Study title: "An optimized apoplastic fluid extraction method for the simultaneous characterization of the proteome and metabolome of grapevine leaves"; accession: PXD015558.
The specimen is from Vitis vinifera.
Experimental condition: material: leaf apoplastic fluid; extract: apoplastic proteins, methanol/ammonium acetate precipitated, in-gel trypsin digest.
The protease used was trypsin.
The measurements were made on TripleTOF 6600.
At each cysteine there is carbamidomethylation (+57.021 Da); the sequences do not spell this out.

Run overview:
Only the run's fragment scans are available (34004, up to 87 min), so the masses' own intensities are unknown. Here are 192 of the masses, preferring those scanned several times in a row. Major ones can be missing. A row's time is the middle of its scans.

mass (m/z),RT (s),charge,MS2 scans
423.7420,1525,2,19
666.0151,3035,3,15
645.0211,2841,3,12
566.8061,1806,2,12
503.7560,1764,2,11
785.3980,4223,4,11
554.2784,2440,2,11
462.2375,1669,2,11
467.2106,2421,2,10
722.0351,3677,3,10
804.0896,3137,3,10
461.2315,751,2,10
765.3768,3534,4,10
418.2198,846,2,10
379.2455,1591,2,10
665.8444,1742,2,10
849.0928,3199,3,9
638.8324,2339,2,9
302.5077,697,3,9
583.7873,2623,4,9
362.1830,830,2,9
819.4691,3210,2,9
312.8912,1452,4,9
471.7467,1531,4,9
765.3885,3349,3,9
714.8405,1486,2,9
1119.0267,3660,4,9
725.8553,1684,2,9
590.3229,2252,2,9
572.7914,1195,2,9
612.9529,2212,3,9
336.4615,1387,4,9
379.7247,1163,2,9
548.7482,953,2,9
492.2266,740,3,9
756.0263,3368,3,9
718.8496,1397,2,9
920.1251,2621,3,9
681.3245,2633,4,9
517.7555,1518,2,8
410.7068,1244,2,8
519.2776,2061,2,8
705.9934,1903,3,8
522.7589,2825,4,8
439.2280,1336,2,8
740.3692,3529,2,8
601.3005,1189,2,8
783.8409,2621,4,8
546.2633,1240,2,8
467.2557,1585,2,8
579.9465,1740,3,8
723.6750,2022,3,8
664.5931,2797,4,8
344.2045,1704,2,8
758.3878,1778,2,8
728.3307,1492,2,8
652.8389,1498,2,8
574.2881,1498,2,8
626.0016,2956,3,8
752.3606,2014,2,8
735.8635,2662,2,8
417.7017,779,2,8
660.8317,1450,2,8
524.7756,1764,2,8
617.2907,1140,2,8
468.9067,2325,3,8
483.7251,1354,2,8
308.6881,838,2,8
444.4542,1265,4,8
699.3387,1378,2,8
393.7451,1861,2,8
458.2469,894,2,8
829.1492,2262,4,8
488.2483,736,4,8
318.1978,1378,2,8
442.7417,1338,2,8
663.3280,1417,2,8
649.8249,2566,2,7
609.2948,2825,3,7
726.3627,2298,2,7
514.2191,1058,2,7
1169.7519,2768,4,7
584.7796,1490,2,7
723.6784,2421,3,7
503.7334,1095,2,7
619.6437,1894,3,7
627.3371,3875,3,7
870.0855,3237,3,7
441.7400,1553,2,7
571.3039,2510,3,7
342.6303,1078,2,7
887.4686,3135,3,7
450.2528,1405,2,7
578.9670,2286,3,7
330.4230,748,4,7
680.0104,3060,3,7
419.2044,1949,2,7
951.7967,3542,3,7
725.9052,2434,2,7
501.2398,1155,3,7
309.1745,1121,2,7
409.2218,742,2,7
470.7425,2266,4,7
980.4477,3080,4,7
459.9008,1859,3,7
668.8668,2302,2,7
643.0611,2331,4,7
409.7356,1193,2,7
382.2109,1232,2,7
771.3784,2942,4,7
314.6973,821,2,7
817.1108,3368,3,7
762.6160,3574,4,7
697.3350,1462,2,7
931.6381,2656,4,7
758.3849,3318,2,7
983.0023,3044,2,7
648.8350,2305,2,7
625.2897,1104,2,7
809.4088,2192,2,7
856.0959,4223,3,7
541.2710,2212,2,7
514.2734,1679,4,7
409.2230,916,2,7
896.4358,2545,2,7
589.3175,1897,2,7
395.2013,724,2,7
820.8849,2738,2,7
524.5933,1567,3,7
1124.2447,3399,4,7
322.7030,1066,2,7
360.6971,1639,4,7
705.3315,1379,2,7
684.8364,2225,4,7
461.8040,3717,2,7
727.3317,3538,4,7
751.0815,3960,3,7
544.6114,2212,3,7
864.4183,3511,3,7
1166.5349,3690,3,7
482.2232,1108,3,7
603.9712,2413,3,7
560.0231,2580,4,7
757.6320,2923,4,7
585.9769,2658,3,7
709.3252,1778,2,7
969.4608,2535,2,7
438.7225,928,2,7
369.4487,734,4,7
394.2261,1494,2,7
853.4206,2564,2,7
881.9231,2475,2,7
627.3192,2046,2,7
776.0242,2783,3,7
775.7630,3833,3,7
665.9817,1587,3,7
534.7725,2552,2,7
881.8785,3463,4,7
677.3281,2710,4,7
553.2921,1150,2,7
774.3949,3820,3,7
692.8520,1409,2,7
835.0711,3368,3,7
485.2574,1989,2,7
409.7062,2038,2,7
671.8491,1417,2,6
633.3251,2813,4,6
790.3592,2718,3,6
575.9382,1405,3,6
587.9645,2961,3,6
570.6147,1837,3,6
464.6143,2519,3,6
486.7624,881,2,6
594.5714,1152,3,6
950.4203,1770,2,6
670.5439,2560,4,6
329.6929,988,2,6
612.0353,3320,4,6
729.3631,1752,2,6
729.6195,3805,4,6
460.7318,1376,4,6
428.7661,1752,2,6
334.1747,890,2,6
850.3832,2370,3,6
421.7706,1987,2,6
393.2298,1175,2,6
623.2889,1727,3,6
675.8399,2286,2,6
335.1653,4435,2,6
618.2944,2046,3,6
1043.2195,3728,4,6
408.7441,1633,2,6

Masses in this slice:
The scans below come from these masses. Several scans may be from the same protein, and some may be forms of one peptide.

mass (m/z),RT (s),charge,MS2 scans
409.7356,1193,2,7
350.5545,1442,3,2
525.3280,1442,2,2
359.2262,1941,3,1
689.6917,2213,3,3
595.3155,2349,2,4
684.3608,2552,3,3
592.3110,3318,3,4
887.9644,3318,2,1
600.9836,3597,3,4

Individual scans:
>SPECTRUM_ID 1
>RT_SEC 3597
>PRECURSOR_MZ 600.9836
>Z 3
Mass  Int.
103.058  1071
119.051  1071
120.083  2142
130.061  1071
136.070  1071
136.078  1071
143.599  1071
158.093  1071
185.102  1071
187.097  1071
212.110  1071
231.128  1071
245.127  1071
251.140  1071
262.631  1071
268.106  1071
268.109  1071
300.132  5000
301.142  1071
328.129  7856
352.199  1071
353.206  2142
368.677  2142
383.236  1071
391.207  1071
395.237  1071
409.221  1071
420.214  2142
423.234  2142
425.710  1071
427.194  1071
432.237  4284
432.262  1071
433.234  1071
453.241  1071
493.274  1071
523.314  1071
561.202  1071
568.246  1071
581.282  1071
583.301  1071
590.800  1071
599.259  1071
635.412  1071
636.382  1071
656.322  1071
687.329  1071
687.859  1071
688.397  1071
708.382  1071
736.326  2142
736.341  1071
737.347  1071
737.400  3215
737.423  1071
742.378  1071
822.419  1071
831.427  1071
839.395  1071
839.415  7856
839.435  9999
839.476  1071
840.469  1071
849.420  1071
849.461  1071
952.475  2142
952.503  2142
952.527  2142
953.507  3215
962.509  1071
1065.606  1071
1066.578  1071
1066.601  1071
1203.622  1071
Sequences that fit:
1. [+26.0157]-DWVATHILPFYPSTK | medium, 75%
2. other | very low, 25%
What each peak is: 120.083 (Imm-F); 136.078 (Imm-Y); 231.128 (y2-NH3+); 245.127 (int(PF)); 300.132 (a2+); 328.129 (b2+); 352.199 (int(THI)); 368.677 (b6++); 409.221 (int(VATH)); 420.214 (y7++); 423.234 (int(ATHI)); 427.194 (b3+); 432.237 (y4+); 433.234 (y4+ iso1); 581.282 (b5-H2O+); 599.259 (b5+); 687.859 (y12++); 736.341 (b6+); 737.400 (y13++); 742.378 (y6+); 822.419 (y7-NH3+); 831.427 (b7-H2O+); 839.435 (y7+); 849.420 (b7+); 952.503 (y8+); 962.509 (b8+); 1065.606 (y9+); 1066.601 (y9+ iso1)

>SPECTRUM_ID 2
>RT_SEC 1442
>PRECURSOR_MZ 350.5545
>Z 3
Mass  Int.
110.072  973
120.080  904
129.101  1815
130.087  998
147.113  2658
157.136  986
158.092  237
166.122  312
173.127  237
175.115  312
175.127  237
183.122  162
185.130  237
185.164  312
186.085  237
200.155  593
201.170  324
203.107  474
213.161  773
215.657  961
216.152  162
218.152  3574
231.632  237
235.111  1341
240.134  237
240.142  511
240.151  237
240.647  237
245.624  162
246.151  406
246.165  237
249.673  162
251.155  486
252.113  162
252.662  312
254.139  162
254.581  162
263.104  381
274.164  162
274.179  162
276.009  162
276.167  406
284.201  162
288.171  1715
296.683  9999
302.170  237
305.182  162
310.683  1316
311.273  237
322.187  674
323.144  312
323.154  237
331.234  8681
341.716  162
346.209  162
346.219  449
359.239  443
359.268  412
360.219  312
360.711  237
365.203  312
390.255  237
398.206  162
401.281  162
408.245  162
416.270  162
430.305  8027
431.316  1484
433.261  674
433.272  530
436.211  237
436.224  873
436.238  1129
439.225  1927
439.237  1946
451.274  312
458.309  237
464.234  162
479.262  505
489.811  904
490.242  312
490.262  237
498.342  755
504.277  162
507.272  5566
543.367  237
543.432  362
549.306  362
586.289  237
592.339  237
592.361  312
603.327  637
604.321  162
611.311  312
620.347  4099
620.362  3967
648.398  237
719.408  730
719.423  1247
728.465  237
Sequences that fit:
1. ALHNALVLAK | high, 99%
What each peak is: 110.072 (Imm-H); 129.101 (y1-H2O+); 130.087 (y1-NH3+); 147.113 (y1+); 157.136 (a2+); 158.092 (int(NA-CO)); 166.122 (y3++); 185.130 (b2+); 185.164 (int(LV-CO)); 186.085 (int(NA)); 213.161 (int(LV)); 215.657 (y4++); 218.152 (y2+); 245.624 (b5-NH3++); 251.155 (int(LH)); 252.113 (int(HN)); 254.139 (b5++); 284.201 (int(ALV)); 302.170 (b6-NH3++); 310.683 (b6++); 322.187 (b3+); 323.144 (int(HNA)); 331.234 (y3+); 360.219 (b7++); 408.245 (b8-NH3++); 430.305 (y4+); 431.316 (y4+ iso1); 433.261 (y8++); 436.224 (b4+); 436.238 (int(LHNA)); 489.811 (y9++); 490.242 (b5-NH3+); 507.272 (b5+); 592.361 (a6+); 603.327 (b6-NH3+); 604.321 (b6-NH3+ iso1); 620.347 (b6+); 719.423 (b7+); 728.465 (y7+)

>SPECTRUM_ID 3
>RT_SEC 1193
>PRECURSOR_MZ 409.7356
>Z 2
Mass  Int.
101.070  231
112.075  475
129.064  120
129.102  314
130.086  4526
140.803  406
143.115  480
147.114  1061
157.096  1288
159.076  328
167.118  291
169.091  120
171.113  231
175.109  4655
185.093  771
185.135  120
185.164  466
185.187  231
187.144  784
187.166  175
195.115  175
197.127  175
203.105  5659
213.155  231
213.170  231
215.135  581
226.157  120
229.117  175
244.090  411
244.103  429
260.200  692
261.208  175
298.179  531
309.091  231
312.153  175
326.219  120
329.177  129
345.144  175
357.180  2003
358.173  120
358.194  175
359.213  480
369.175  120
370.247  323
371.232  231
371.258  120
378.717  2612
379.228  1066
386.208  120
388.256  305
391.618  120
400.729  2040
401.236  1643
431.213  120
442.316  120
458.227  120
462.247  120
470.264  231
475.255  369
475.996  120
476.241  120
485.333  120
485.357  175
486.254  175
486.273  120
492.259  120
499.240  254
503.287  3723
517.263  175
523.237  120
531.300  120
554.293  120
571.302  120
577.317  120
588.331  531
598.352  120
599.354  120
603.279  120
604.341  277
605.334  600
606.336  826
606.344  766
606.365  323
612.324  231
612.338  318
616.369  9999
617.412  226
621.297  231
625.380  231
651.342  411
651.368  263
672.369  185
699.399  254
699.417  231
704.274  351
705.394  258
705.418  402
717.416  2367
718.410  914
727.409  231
Sequences that fit:
1. TTIDQIK | fairly high, 90%
What each peak is: 101.070 (Imm-Q); 129.102 (y1-H2O+); 130.086 (y1-NH3+); 147.114 (y1+); 175.109 (a2+); 185.093 (b2-H2O+); 203.105 (b2+); 229.117 (int(ID)); 244.090 (int(DQ)); 260.200 (y2+); 298.179 (b3-H2O+); 357.180 (int(IDQ)); 359.213 (y6++); 370.247 (y3-H2O+); 371.232 (y3-NH3+); 388.256 (y3+); 400.729 (precursor-H2O++); 401.236 (precursor-H2O++ iso1); 431.213 (b4+); 458.227 (int(TIDQ)); 470.264 (int(IDQI)); 486.254 (y4-NH3+); 503.287 (y4+); 598.352 (y5-H2O+); 599.354 (y5-NH3+); 616.369 (y5+); 672.369 (b6+); 699.399 (y6-H2O+); 717.416 (y6+); 718.410 (y6+ iso1)

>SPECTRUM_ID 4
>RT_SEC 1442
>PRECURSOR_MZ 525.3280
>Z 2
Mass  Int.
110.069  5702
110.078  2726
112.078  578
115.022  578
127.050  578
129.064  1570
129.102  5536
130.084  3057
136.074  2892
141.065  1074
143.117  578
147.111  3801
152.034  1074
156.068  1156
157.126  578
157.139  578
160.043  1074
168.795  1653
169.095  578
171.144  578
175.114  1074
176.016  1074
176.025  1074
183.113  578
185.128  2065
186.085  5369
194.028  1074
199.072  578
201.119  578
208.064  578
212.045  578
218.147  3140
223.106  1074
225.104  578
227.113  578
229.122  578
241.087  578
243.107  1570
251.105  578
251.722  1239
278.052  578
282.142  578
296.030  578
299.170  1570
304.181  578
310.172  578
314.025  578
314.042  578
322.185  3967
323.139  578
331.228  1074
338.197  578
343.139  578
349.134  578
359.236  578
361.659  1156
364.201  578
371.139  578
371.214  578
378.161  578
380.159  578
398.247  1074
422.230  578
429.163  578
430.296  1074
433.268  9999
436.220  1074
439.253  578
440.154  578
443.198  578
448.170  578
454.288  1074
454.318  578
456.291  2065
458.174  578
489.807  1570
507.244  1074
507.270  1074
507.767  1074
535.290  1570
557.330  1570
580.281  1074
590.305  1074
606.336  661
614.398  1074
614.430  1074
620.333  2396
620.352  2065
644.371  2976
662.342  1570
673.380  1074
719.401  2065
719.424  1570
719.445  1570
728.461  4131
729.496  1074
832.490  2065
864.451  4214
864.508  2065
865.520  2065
Same neutral mass as scan 2, in a different charge state and at about the same time. The peaks in common include that scan's b7+, y1+, y2+, y3+, y4+, y7+, y8++ and y9++.
Sequences that fit:
1. ALHNALVLAK | high, 99%
What each peak is: 110.069 (Imm-H); 129.102 (y1-H2O+); 130.084 (y1-NH3+); 147.111 (y1+); 157.139 (a2+); 185.128 (b2+); 201.119 (y2-NH3+); 218.147 (y2+); 299.170 (int(NAL)); 304.181 (b3-H2O+); 322.185 (b3+); 323.139 (int(HNA)); 331.228 (y3+); 430.296 (y4+); 433.268 (y8++); 436.220 (b4+); 489.807 (y9++); 507.270 (b5+); 614.430 (y6+); 620.352 (b6+); 719.424 (b7+); 728.461 (y7+); 832.490 (b8+); 865.520 (y8+)

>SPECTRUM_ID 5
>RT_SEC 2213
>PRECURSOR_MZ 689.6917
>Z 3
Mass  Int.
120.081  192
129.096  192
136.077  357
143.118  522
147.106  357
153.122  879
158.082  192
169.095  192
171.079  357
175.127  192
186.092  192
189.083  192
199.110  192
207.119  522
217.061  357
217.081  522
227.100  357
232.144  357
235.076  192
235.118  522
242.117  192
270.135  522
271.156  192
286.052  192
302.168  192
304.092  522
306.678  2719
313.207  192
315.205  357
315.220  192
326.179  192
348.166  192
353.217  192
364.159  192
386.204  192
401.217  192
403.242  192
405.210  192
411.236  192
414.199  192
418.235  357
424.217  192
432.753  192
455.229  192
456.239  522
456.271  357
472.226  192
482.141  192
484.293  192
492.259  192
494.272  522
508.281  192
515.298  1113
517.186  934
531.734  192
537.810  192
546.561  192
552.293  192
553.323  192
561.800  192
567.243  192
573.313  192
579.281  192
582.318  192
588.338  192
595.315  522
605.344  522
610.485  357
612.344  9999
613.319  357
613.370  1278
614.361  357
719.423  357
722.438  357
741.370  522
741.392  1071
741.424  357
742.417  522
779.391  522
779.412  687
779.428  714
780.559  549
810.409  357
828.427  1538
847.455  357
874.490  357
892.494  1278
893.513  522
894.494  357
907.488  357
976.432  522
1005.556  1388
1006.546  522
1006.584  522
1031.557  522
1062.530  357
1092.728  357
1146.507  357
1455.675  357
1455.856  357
Sequences that fit:
1. VSTPHSLGILSM[+15.9949]SEPPSVGR | fairly high, 90%
What each peak is: 169.095 (b2-H2O+); 199.110 (int(TP)); 217.061 (int(SM[+15.9949]-H2O)); 217.081 (int(SE)); 227.100 (int(EP)); 232.144 (y2+); 235.076 (int(SM[+15.9949])); 235.118 (int(PH)); 270.135 (b3-H2O+); 306.678 (y6++); 348.166 (int(LSM[+15.9949])); 401.217 (y4-NH3+); 418.235 (y4+); 492.259 (int(PHSLG)); 494.272 (b10-H2O++); 515.298 (y5+); 531.734 (y10++); 537.810 (b11-H2O++); 579.281 (y11-H2O++); 595.315 (y6-NH3+); 605.344 (int(PHSLGI)); 612.344 (y6+); 741.392 (y7+); 779.412 (b8+); 810.409 (y8-H2O+); 828.427 (y8+); 874.490 (b9-H2O+); 892.494 (b9+); 1005.556 (b10+); 1006.546 (b10+ iso1); 1062.530 (y10+); 1455.675 (b14+)

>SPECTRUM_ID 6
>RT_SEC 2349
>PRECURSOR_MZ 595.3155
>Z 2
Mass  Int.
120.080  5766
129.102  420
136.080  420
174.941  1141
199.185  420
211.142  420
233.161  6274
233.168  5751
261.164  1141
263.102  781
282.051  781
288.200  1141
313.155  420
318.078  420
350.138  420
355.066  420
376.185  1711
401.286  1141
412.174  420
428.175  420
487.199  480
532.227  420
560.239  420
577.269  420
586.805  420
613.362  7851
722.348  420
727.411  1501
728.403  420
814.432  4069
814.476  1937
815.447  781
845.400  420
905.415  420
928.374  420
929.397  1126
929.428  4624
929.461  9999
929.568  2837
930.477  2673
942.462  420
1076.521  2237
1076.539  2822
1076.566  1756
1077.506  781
Sequences that fit:
1. IFDSNPDILR | high, 99%
What each peak is: 120.080 (Imm-F); 233.168 (a2+); 261.164 (b2+); 263.102 (int(FD)); 288.200 (y2+); 350.138 (int(FDS)); 376.185 (b3+); 401.286 (y3+); 560.239 (b5-NH3+); 577.269 (b5+); 586.805 (precursor-NH3++); 613.362 (y5+); 727.411 (y6+); 728.403 (y6+ iso1); 814.432 (y7+); 815.447 (y7+ iso1); 929.461 (y8+); 930.477 (y8+ iso1); 1076.539 (y9+)

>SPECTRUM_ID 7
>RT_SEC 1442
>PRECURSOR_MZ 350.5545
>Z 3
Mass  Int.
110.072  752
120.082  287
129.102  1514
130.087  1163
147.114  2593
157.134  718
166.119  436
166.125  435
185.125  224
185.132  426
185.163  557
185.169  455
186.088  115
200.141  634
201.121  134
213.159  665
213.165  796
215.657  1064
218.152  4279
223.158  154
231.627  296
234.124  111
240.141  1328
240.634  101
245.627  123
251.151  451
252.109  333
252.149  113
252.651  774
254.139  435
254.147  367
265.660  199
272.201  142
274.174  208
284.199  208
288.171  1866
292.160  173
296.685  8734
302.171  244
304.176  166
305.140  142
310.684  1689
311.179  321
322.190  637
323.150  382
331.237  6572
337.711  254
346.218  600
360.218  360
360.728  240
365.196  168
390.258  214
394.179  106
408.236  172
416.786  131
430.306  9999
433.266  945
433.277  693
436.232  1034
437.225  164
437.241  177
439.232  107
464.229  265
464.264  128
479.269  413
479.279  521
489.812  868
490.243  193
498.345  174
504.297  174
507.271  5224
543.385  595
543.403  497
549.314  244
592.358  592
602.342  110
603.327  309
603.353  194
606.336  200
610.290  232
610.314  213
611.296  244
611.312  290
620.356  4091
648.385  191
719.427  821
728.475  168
Same precursor as scan 2 and at about the same time. The peaks in common include scan 2's y2+, y3+, y3++, y4+, y4++, y7+, y8++ and y9++.
Sequences that fit:
1. ALHNALVLAK | high, 99%
What each peak is: 110.072 (Imm-H); 129.102 (y1-H2O+); 130.087 (y1-NH3+); 147.114 (y1+); 157.134 (a2+); 166.119 (y3++); 185.132 (b2+); 185.169 (int(LV-CO)); 186.088 (int(NA)); 200.141 (y2-H2O+); 201.121 (y2-NH3+); 213.159 (int(LV)); 215.657 (y4++); 218.152 (y2+); 223.158 (int(LH-CO)); 245.627 (b5-NH3++); 251.151 (int(LH)); 252.109 (int(HN)); 254.139 (b5++); 272.201 (y5++); 284.199 (int(ALV)); 302.171 (b6-NH3++); 304.176 (b3-H2O+); 310.684 (b6++); 322.190 (b3+); 323.150 (int(HNA)); 331.237 (y3+); 360.218 (b7++); 365.196 (int(LHN)); 408.236 (a4+); 430.306 (y4+); 433.266 (y8++); 436.232 (b4+); 437.241 (b4+ iso1); 479.279 (a5+); 489.812 (y9++); 490.243 (b5-NH3+); 507.271 (b5+); 543.385 (y5+); 592.358 (a6+); 602.342 (b6-H2O+); 603.327 (b6-NH3+); 620.356 (b6+); 719.427 (b7+); 728.475 (y7+)

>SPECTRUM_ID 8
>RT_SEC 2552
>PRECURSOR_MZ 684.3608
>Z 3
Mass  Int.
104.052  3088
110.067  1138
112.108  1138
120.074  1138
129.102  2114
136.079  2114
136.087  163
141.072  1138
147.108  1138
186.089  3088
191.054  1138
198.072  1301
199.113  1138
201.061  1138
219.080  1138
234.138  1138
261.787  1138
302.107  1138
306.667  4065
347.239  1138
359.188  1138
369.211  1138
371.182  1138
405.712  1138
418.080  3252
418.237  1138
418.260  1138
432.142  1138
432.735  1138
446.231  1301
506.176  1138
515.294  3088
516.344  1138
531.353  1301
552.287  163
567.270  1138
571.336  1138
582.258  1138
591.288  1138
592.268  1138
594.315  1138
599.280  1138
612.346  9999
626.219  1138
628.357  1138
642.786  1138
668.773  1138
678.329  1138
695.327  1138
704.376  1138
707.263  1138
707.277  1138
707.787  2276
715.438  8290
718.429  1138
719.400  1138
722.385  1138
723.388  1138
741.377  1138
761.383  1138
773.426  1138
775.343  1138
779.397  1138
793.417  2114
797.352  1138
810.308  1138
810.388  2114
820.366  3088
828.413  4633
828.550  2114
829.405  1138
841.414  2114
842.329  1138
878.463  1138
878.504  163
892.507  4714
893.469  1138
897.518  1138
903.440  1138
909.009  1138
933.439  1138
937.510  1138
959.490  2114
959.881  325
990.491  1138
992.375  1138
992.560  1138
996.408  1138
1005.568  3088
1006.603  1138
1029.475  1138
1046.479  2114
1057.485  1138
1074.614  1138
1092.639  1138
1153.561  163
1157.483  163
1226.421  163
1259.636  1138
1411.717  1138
Against scan 5, this peptide measures about 15.99 Da lighter. Shared peaks include that scan's b8+, b9+, b10+, y4+, y5+, y6+, y7+ and y8+.
Sequences that fit:
1. VSTPHSLGILSMSEPPSVGR | high, 99%
What each peak is: 104.052 (Imm-M); 306.667 (y6++); 405.712 (y8-H2O++); 418.237 (y4+); 515.294 (y5+); 591.288 (b6-H2O+); 594.315 (y6-H2O+); 612.346 (y6+); 678.329 (precursor-H2O+++); 704.376 (b7-H2O+); 722.385 (b7+); 723.388 (y7-H2O+); 741.377 (y7+); 761.383 (b8-H2O+); 779.397 (b8+); 810.388 (y8-H2O+); 828.413 (y8+); 829.405 (y8+ iso1); 892.507 (b9+); 959.490 (y9+); 1005.568 (b10+); 1029.475 (y10-NH3+); 1046.479 (y10+); 1074.614 (b11-H2O+); 1092.639 (b11+)

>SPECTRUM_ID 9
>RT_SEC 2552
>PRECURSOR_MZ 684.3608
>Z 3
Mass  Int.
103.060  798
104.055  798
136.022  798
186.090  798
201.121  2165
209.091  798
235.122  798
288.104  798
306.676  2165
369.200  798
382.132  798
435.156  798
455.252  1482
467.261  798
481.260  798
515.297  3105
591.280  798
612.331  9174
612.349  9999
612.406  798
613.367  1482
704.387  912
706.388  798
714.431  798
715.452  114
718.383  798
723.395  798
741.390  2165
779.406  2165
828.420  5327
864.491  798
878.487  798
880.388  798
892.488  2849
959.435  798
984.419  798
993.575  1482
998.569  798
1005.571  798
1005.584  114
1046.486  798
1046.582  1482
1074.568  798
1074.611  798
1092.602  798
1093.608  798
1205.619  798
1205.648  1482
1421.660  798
The same precursor as scan 8 and at about the same time. Shared peaks include that scan's b8+, b9+, b10+, y5+, y6+, y7+, y8+ and y10+.
Sequences that fit:
1. VSTPHSLGILSMSEPPSVGR | fairly high, 90%
What each peak is: 104.055 (Imm-M); 201.121 (int(SL)); 235.122 (int(PH)); 306.676 (y6++); 435.156 (int(SMSE)); 515.297 (y5+); 591.280 (b6-H2O+); 612.331 (b12++); 612.349 (y6+); 741.390 (y7+); 779.406 (b8+); 828.420 (y8+); 864.491 (a9+); 892.488 (b9+); 1005.571 (b10+); 1046.486 (y10+); 1074.611 (b11-H2O+); 1092.602 (b11+); 1093.608 (b11+ iso1); 1205.648 (b12-H2O+)

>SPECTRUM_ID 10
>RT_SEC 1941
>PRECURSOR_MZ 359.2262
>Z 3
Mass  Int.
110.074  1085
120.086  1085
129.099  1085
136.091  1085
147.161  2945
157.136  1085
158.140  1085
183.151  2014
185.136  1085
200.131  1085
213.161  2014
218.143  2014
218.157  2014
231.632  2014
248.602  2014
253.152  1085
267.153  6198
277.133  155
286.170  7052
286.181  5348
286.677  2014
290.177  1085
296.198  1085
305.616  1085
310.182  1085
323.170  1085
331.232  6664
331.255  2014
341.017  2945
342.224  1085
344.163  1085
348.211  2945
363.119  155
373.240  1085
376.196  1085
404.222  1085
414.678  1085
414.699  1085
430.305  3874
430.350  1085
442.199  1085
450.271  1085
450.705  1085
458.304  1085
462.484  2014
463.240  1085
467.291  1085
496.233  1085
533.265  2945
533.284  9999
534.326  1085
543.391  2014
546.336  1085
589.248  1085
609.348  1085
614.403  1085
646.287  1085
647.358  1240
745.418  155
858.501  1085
Relative to scan 2, this peptide measures about 26.02 Da heavier. The peaks in common include that scan's y3+ and y4+. Shifted by that mass, divided by the ion's charge: scan 2's b3+ to 348.211, b5+ to 533.284, b5++ to 267.153.
Sequences that fit:
1. [+26.0157]-ALHNALVLAK | medium, 80%
2. other | very low, 20%
What each peak is: 110.074 (Imm-H); 129.099 (y1-H2O+); 183.151 (a2+); 218.143 (y2+); 231.632 (b4++); 267.153 (b5++); 331.232 (y3+); 348.211 (b3+); 430.305 (y4+); 533.284 (b5+); 543.391 (y5+); 614.403 (y6+); 745.418 (b7+); 858.501 (b8+)

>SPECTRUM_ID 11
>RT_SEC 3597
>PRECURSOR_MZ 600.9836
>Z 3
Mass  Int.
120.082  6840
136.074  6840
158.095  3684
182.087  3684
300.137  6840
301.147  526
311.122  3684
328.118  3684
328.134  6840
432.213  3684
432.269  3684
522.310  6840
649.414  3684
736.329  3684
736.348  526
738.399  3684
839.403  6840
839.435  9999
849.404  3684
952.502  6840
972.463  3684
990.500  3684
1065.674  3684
Sequences that fit:
1. [+26.0157]-DWVATHILPFYPSTK | very low, 35%
2. other | medium, 65%
What each peak is: 120.082 (Imm-F); 136.074 (Imm-Y); 300.137 (a2+); 328.134 (b2+); 736.348 (b6+); 839.435 (y7+); 849.404 (b7+); 952.502 (y8+)

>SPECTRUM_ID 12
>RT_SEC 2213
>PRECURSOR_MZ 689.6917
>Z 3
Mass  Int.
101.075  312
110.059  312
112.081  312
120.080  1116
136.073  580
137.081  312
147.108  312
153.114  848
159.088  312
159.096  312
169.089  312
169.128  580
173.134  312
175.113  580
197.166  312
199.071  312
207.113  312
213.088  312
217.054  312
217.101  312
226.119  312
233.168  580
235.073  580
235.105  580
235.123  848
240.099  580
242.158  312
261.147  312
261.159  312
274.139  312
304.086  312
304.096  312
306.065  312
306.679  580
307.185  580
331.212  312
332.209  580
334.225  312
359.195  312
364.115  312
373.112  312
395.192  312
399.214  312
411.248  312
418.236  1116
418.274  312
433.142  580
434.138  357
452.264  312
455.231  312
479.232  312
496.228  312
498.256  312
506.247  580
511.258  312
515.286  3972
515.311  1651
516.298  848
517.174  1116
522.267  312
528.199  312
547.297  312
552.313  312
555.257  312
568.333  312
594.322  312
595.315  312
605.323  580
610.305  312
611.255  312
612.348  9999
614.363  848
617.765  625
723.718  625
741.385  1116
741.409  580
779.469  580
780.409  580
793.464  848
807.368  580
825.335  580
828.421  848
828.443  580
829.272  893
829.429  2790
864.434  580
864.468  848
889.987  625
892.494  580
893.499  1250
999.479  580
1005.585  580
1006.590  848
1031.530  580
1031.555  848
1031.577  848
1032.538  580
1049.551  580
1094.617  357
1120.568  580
The same precursor as scan 5 and at about the same time. Shared peaks include scan 5's b9+, y4+, y5+, y6+, y6++, y7+ and y8+.
Sequences that fit:
1. VSTPHSLGILSM[+15.9949]SEPPSVGR | high, 99%
What each peak is: 175.113 (y1+); 306.679 (y6++); 331.212 (y3+); 364.115 (int(M[+15.9949]SE)); 418.236 (y4+); 479.232 (y9-H2O++); 498.256 (y5-NH3+); 515.286 (y5+); 516.298 (y5+ iso1); 522.267 (b5+); 594.322 (y6-H2O+); 595.315 (y6-NH3+); 612.348 (y6+); 741.385 (y7+); 828.421 (y8+); 892.494 (b9+); 1005.585 (b10+)

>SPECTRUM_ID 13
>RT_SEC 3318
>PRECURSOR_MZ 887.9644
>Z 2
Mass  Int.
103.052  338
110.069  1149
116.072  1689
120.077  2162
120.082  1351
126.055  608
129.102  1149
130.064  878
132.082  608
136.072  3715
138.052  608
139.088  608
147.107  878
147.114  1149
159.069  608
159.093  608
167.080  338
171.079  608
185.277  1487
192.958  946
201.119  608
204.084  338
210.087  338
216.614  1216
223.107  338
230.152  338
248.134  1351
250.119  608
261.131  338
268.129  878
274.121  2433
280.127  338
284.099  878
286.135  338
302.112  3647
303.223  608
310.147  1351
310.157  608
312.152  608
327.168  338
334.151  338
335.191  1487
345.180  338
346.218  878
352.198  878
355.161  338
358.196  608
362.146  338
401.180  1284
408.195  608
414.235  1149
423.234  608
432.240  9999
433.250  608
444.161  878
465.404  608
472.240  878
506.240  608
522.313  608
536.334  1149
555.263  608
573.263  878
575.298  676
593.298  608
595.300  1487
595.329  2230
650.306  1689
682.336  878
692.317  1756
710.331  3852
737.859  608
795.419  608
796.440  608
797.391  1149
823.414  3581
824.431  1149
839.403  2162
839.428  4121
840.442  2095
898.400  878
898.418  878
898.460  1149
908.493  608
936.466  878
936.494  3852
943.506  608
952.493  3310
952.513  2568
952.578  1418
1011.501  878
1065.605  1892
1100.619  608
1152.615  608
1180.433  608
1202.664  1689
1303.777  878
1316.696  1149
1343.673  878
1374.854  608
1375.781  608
Sequences that fit:
1. DWVATHILPFYPSTK | high, 99%
What each peak is: 110.069 (Imm-H); 120.082 (Imm-F); 129.102 (y1-H2O+); 147.114 (y1+); 159.093 (Imm-W); 230.152 (y2-H2O+); 268.129 (int(PST-H2O)); 274.121 (a2+); 284.099 (b2-H2O+); 286.135 (int(PST)); 302.112 (b2+); 310.147 (int(ATH)); 335.191 (y3+); 352.198 (int(THI)); 401.180 (b3+); 408.195 (int(PFY)); 414.235 (y4-H2O+); 423.234 (int(ATHI)); 432.240 (y4+); 433.250 (y4+ iso1); 555.263 (b5-H2O+); 573.263 (b5+); 595.300 (y5+); 682.336 (a6+); 692.317 (b6-H2O+); 710.331 (b6+); 795.419 (a7+); 823.414 (b7+); 824.431 (b7+ iso1); 839.428 (y7+); 840.442 (y7+ iso1); 908.493 (a8+); 936.494 (b8+); 952.513 (y8+); 1065.605 (y9+); 1202.664 (y10+); 1343.673 (b11+)

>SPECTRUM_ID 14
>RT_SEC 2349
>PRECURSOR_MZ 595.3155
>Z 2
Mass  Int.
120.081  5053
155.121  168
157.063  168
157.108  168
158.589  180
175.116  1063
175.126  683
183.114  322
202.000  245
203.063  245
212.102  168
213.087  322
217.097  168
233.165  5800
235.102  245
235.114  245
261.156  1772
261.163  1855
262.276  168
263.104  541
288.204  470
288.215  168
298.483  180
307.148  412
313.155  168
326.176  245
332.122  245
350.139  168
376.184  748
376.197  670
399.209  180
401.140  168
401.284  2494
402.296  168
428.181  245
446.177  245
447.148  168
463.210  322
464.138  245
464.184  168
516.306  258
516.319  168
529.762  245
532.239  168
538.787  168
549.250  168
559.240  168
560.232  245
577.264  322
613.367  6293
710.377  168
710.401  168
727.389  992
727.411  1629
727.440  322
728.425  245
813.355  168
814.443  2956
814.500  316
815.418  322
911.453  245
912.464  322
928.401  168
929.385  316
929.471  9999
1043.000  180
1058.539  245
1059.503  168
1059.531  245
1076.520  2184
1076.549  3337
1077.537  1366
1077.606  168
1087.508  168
Same precursor as scan 6 and at about the same time. Shared peaks include that scan's b5+, y2+, y3+, y5+, y6+, y7+, y8+ and y9+.
Sequences that fit:
1. IFDSNPDILR | high, 99%
What each peak is: 120.081 (Imm-F); 157.108 (y1-H2O+); 175.116 (y1+); 203.063 (int(DS)); 212.102 (int(NP)); 213.087 (int(PD)); 233.165 (a2+); 261.163 (b2+); 263.104 (int(FD)); 288.204 (y2+); 326.176 (int(PDI)); 332.122 (int(FDS-H2O)); 350.139 (int(FDS)); 376.184 (b3+); 399.209 (y7-NH3++); 401.284 (y3+); 463.210 (b4+); 464.184 (int(FDSN)); 516.319 (y4+); 529.762 (y9-H2O++); 538.787 (y9++); 559.240 (b5-H2O+); 560.232 (b5-NH3+); 577.264 (b5+); 613.367 (y5+); 710.377 (y6-NH3+); 727.411 (y6+); 728.425 (y6+ iso1); 814.443 (y7+); 911.453 (y8-H2O+); 912.464 (y8-NH3+); 929.471 (y8+); 1058.539 (y9-H2O+); 1059.503 (y9-NH3+); 1059.531 (y9-H2O+ iso1); 1076.549 (y9+); 1077.537 (y9+ iso1)

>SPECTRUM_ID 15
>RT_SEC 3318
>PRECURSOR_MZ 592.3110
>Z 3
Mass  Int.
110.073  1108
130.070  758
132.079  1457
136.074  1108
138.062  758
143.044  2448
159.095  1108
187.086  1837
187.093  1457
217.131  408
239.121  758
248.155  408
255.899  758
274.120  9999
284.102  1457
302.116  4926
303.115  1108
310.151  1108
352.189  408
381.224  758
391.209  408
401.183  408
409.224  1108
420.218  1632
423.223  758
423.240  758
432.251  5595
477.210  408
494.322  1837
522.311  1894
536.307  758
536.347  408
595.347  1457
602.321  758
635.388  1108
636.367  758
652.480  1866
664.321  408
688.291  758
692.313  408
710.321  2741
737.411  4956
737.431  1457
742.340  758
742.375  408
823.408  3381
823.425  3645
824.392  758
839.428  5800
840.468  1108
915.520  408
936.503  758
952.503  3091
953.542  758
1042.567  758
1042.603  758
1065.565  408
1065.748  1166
The same neutral mass as scan 13, at another charge and at about the same time. Shared peaks include scan 13's b2+, b3+, b6+, b7+, b8+, y4+, y7+ and y8+.
Sequences that fit:
1. DWVATHILPFYPSTK | high, 99%
What each peak is: 110.073 (Imm-H); 136.074 (Imm-Y); 159.095 (y3-H2O++); 248.155 (y2+); 274.120 (a2+); 284.102 (b2-H2O+); 302.116 (b2+); 303.115 (b2+ iso1); 310.151 (int(ATH)); 401.183 (b3+); 409.224 (int(VATH)); 420.218 (y7++); 423.240 (int(ATHI)); 432.251 (y4+); 692.313 (b6-H2O+); 710.321 (b6+); 737.411 (y13++); 742.375 (y6+); 823.408 (b7+); 839.428 (y7+); 936.503 (b8+); 952.503 (y8+); 1065.565 (y9+)

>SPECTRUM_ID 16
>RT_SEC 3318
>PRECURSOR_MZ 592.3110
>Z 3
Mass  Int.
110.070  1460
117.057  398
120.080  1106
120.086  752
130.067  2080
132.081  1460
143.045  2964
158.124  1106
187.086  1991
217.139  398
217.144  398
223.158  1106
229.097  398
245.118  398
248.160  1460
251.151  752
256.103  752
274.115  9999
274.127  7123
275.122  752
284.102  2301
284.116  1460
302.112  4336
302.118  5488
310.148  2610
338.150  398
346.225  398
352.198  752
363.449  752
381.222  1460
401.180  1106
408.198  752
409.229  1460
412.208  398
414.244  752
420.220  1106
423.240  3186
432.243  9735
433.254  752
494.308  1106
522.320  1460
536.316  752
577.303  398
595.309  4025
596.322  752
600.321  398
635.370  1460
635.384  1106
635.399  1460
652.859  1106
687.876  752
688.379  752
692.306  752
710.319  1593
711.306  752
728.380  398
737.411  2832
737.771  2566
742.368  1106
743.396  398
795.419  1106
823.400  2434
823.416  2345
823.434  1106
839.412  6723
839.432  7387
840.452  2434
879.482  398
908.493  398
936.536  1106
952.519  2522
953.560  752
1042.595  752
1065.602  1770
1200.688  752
Same precursor as scan 15 and at about the same time. The peaks in common include scan 15's b7+, y2+, y4+, y6+, y7+, y7++, y8+ and y13++.
Sequences that fit:
1. DWVATHILPFYPSTK | high, 99%
What each peak is: 110.070 (Imm-H); 120.080 (Imm-F); 223.158 (int(HI-CO)); 248.160 (y2+); 251.151 (int(HI)); 274.115 (a2+); 275.122 (a2+ iso1); 284.102 (b2-H2O+); 302.112 (b2+); 310.148 (int(ATH)); 352.198 (int(THI)); 401.180 (b3+); 408.198 (int(PFY)); 412.208 (b7++); 414.244 (y4-H2O+); 420.220 (y7++); 423.240 (int(ATHI)); 432.243 (y4+); 433.254 (y4+ iso1); 577.303 (y5-H2O+); 595.309 (y5+); 596.322 (y5+ iso1); 687.876 (y12++); 688.379 (y12++ iso1); 692.306 (b6-H2O+); 710.319 (b6+); 737.411 (y13++); 742.368 (y6+); 795.419 (a7+); 823.416 (b7+); 839.432 (y7+); 952.519 (y8+); 1065.602 (y9+)

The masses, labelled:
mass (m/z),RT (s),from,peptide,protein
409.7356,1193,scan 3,TTIDQIK,"glucan endo-1,3-beta-D-glucosidase (F6HNY2)"
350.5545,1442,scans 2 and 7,ALHNALVLAK,"glucan endo-1,3-beta-D-glucosidase (F6HNY2)"
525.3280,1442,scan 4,ALHNALVLAK,"glucan endo-1,3-beta-D-glucosidase (F6HNY2)"
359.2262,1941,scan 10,[+26.0157]-ALHNALVLAK (uncertain),"glucan endo-1,3-beta-D-glucosidase (F6HNY2), if the peptide is right"
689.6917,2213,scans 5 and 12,VSTPHSLGILSM[+15.9949]SEPPSVGR,"glucan endo-1,3-beta-D-glucosidase (F6HNY2)"
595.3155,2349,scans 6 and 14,IFDSNPDILR,"glucan endo-1,3-beta-D-glucosidase (F6HNY2)"
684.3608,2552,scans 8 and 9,VSTPHSLGILSMSEPPSVGR,"glucan endo-1,3-beta-D-glucosidase (F6HNY2)"
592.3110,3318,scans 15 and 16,DWVATHILPFYPSTK,"glucan endo-1,3-beta-D-glucosidase (F6HNY2)"
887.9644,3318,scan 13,DWVATHILPFYPSTK,"glucan endo-1,3-beta-D-glucosidase (F6HNY2)"
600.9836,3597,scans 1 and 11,[+26.0157]-DWVATHILPFYPSTK (uncertain),"glucan endo-1,3-beta-D-glucosidase (F6HNY2), if the peptide is right"

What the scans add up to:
- Scans 2, 3, 4, 5, 6, 7, 8, 9, 12, 13, 14, 15 and 16: 5 peptides of glucan endo-1,3-beta-D-glucosidase (VIT_13s0019g01180, F6HNY2). These scans cover residues 53-69, 98-112, 140-149 and 155-174 of its 447 residues. Scans 1, 10 and 11 may belong here too.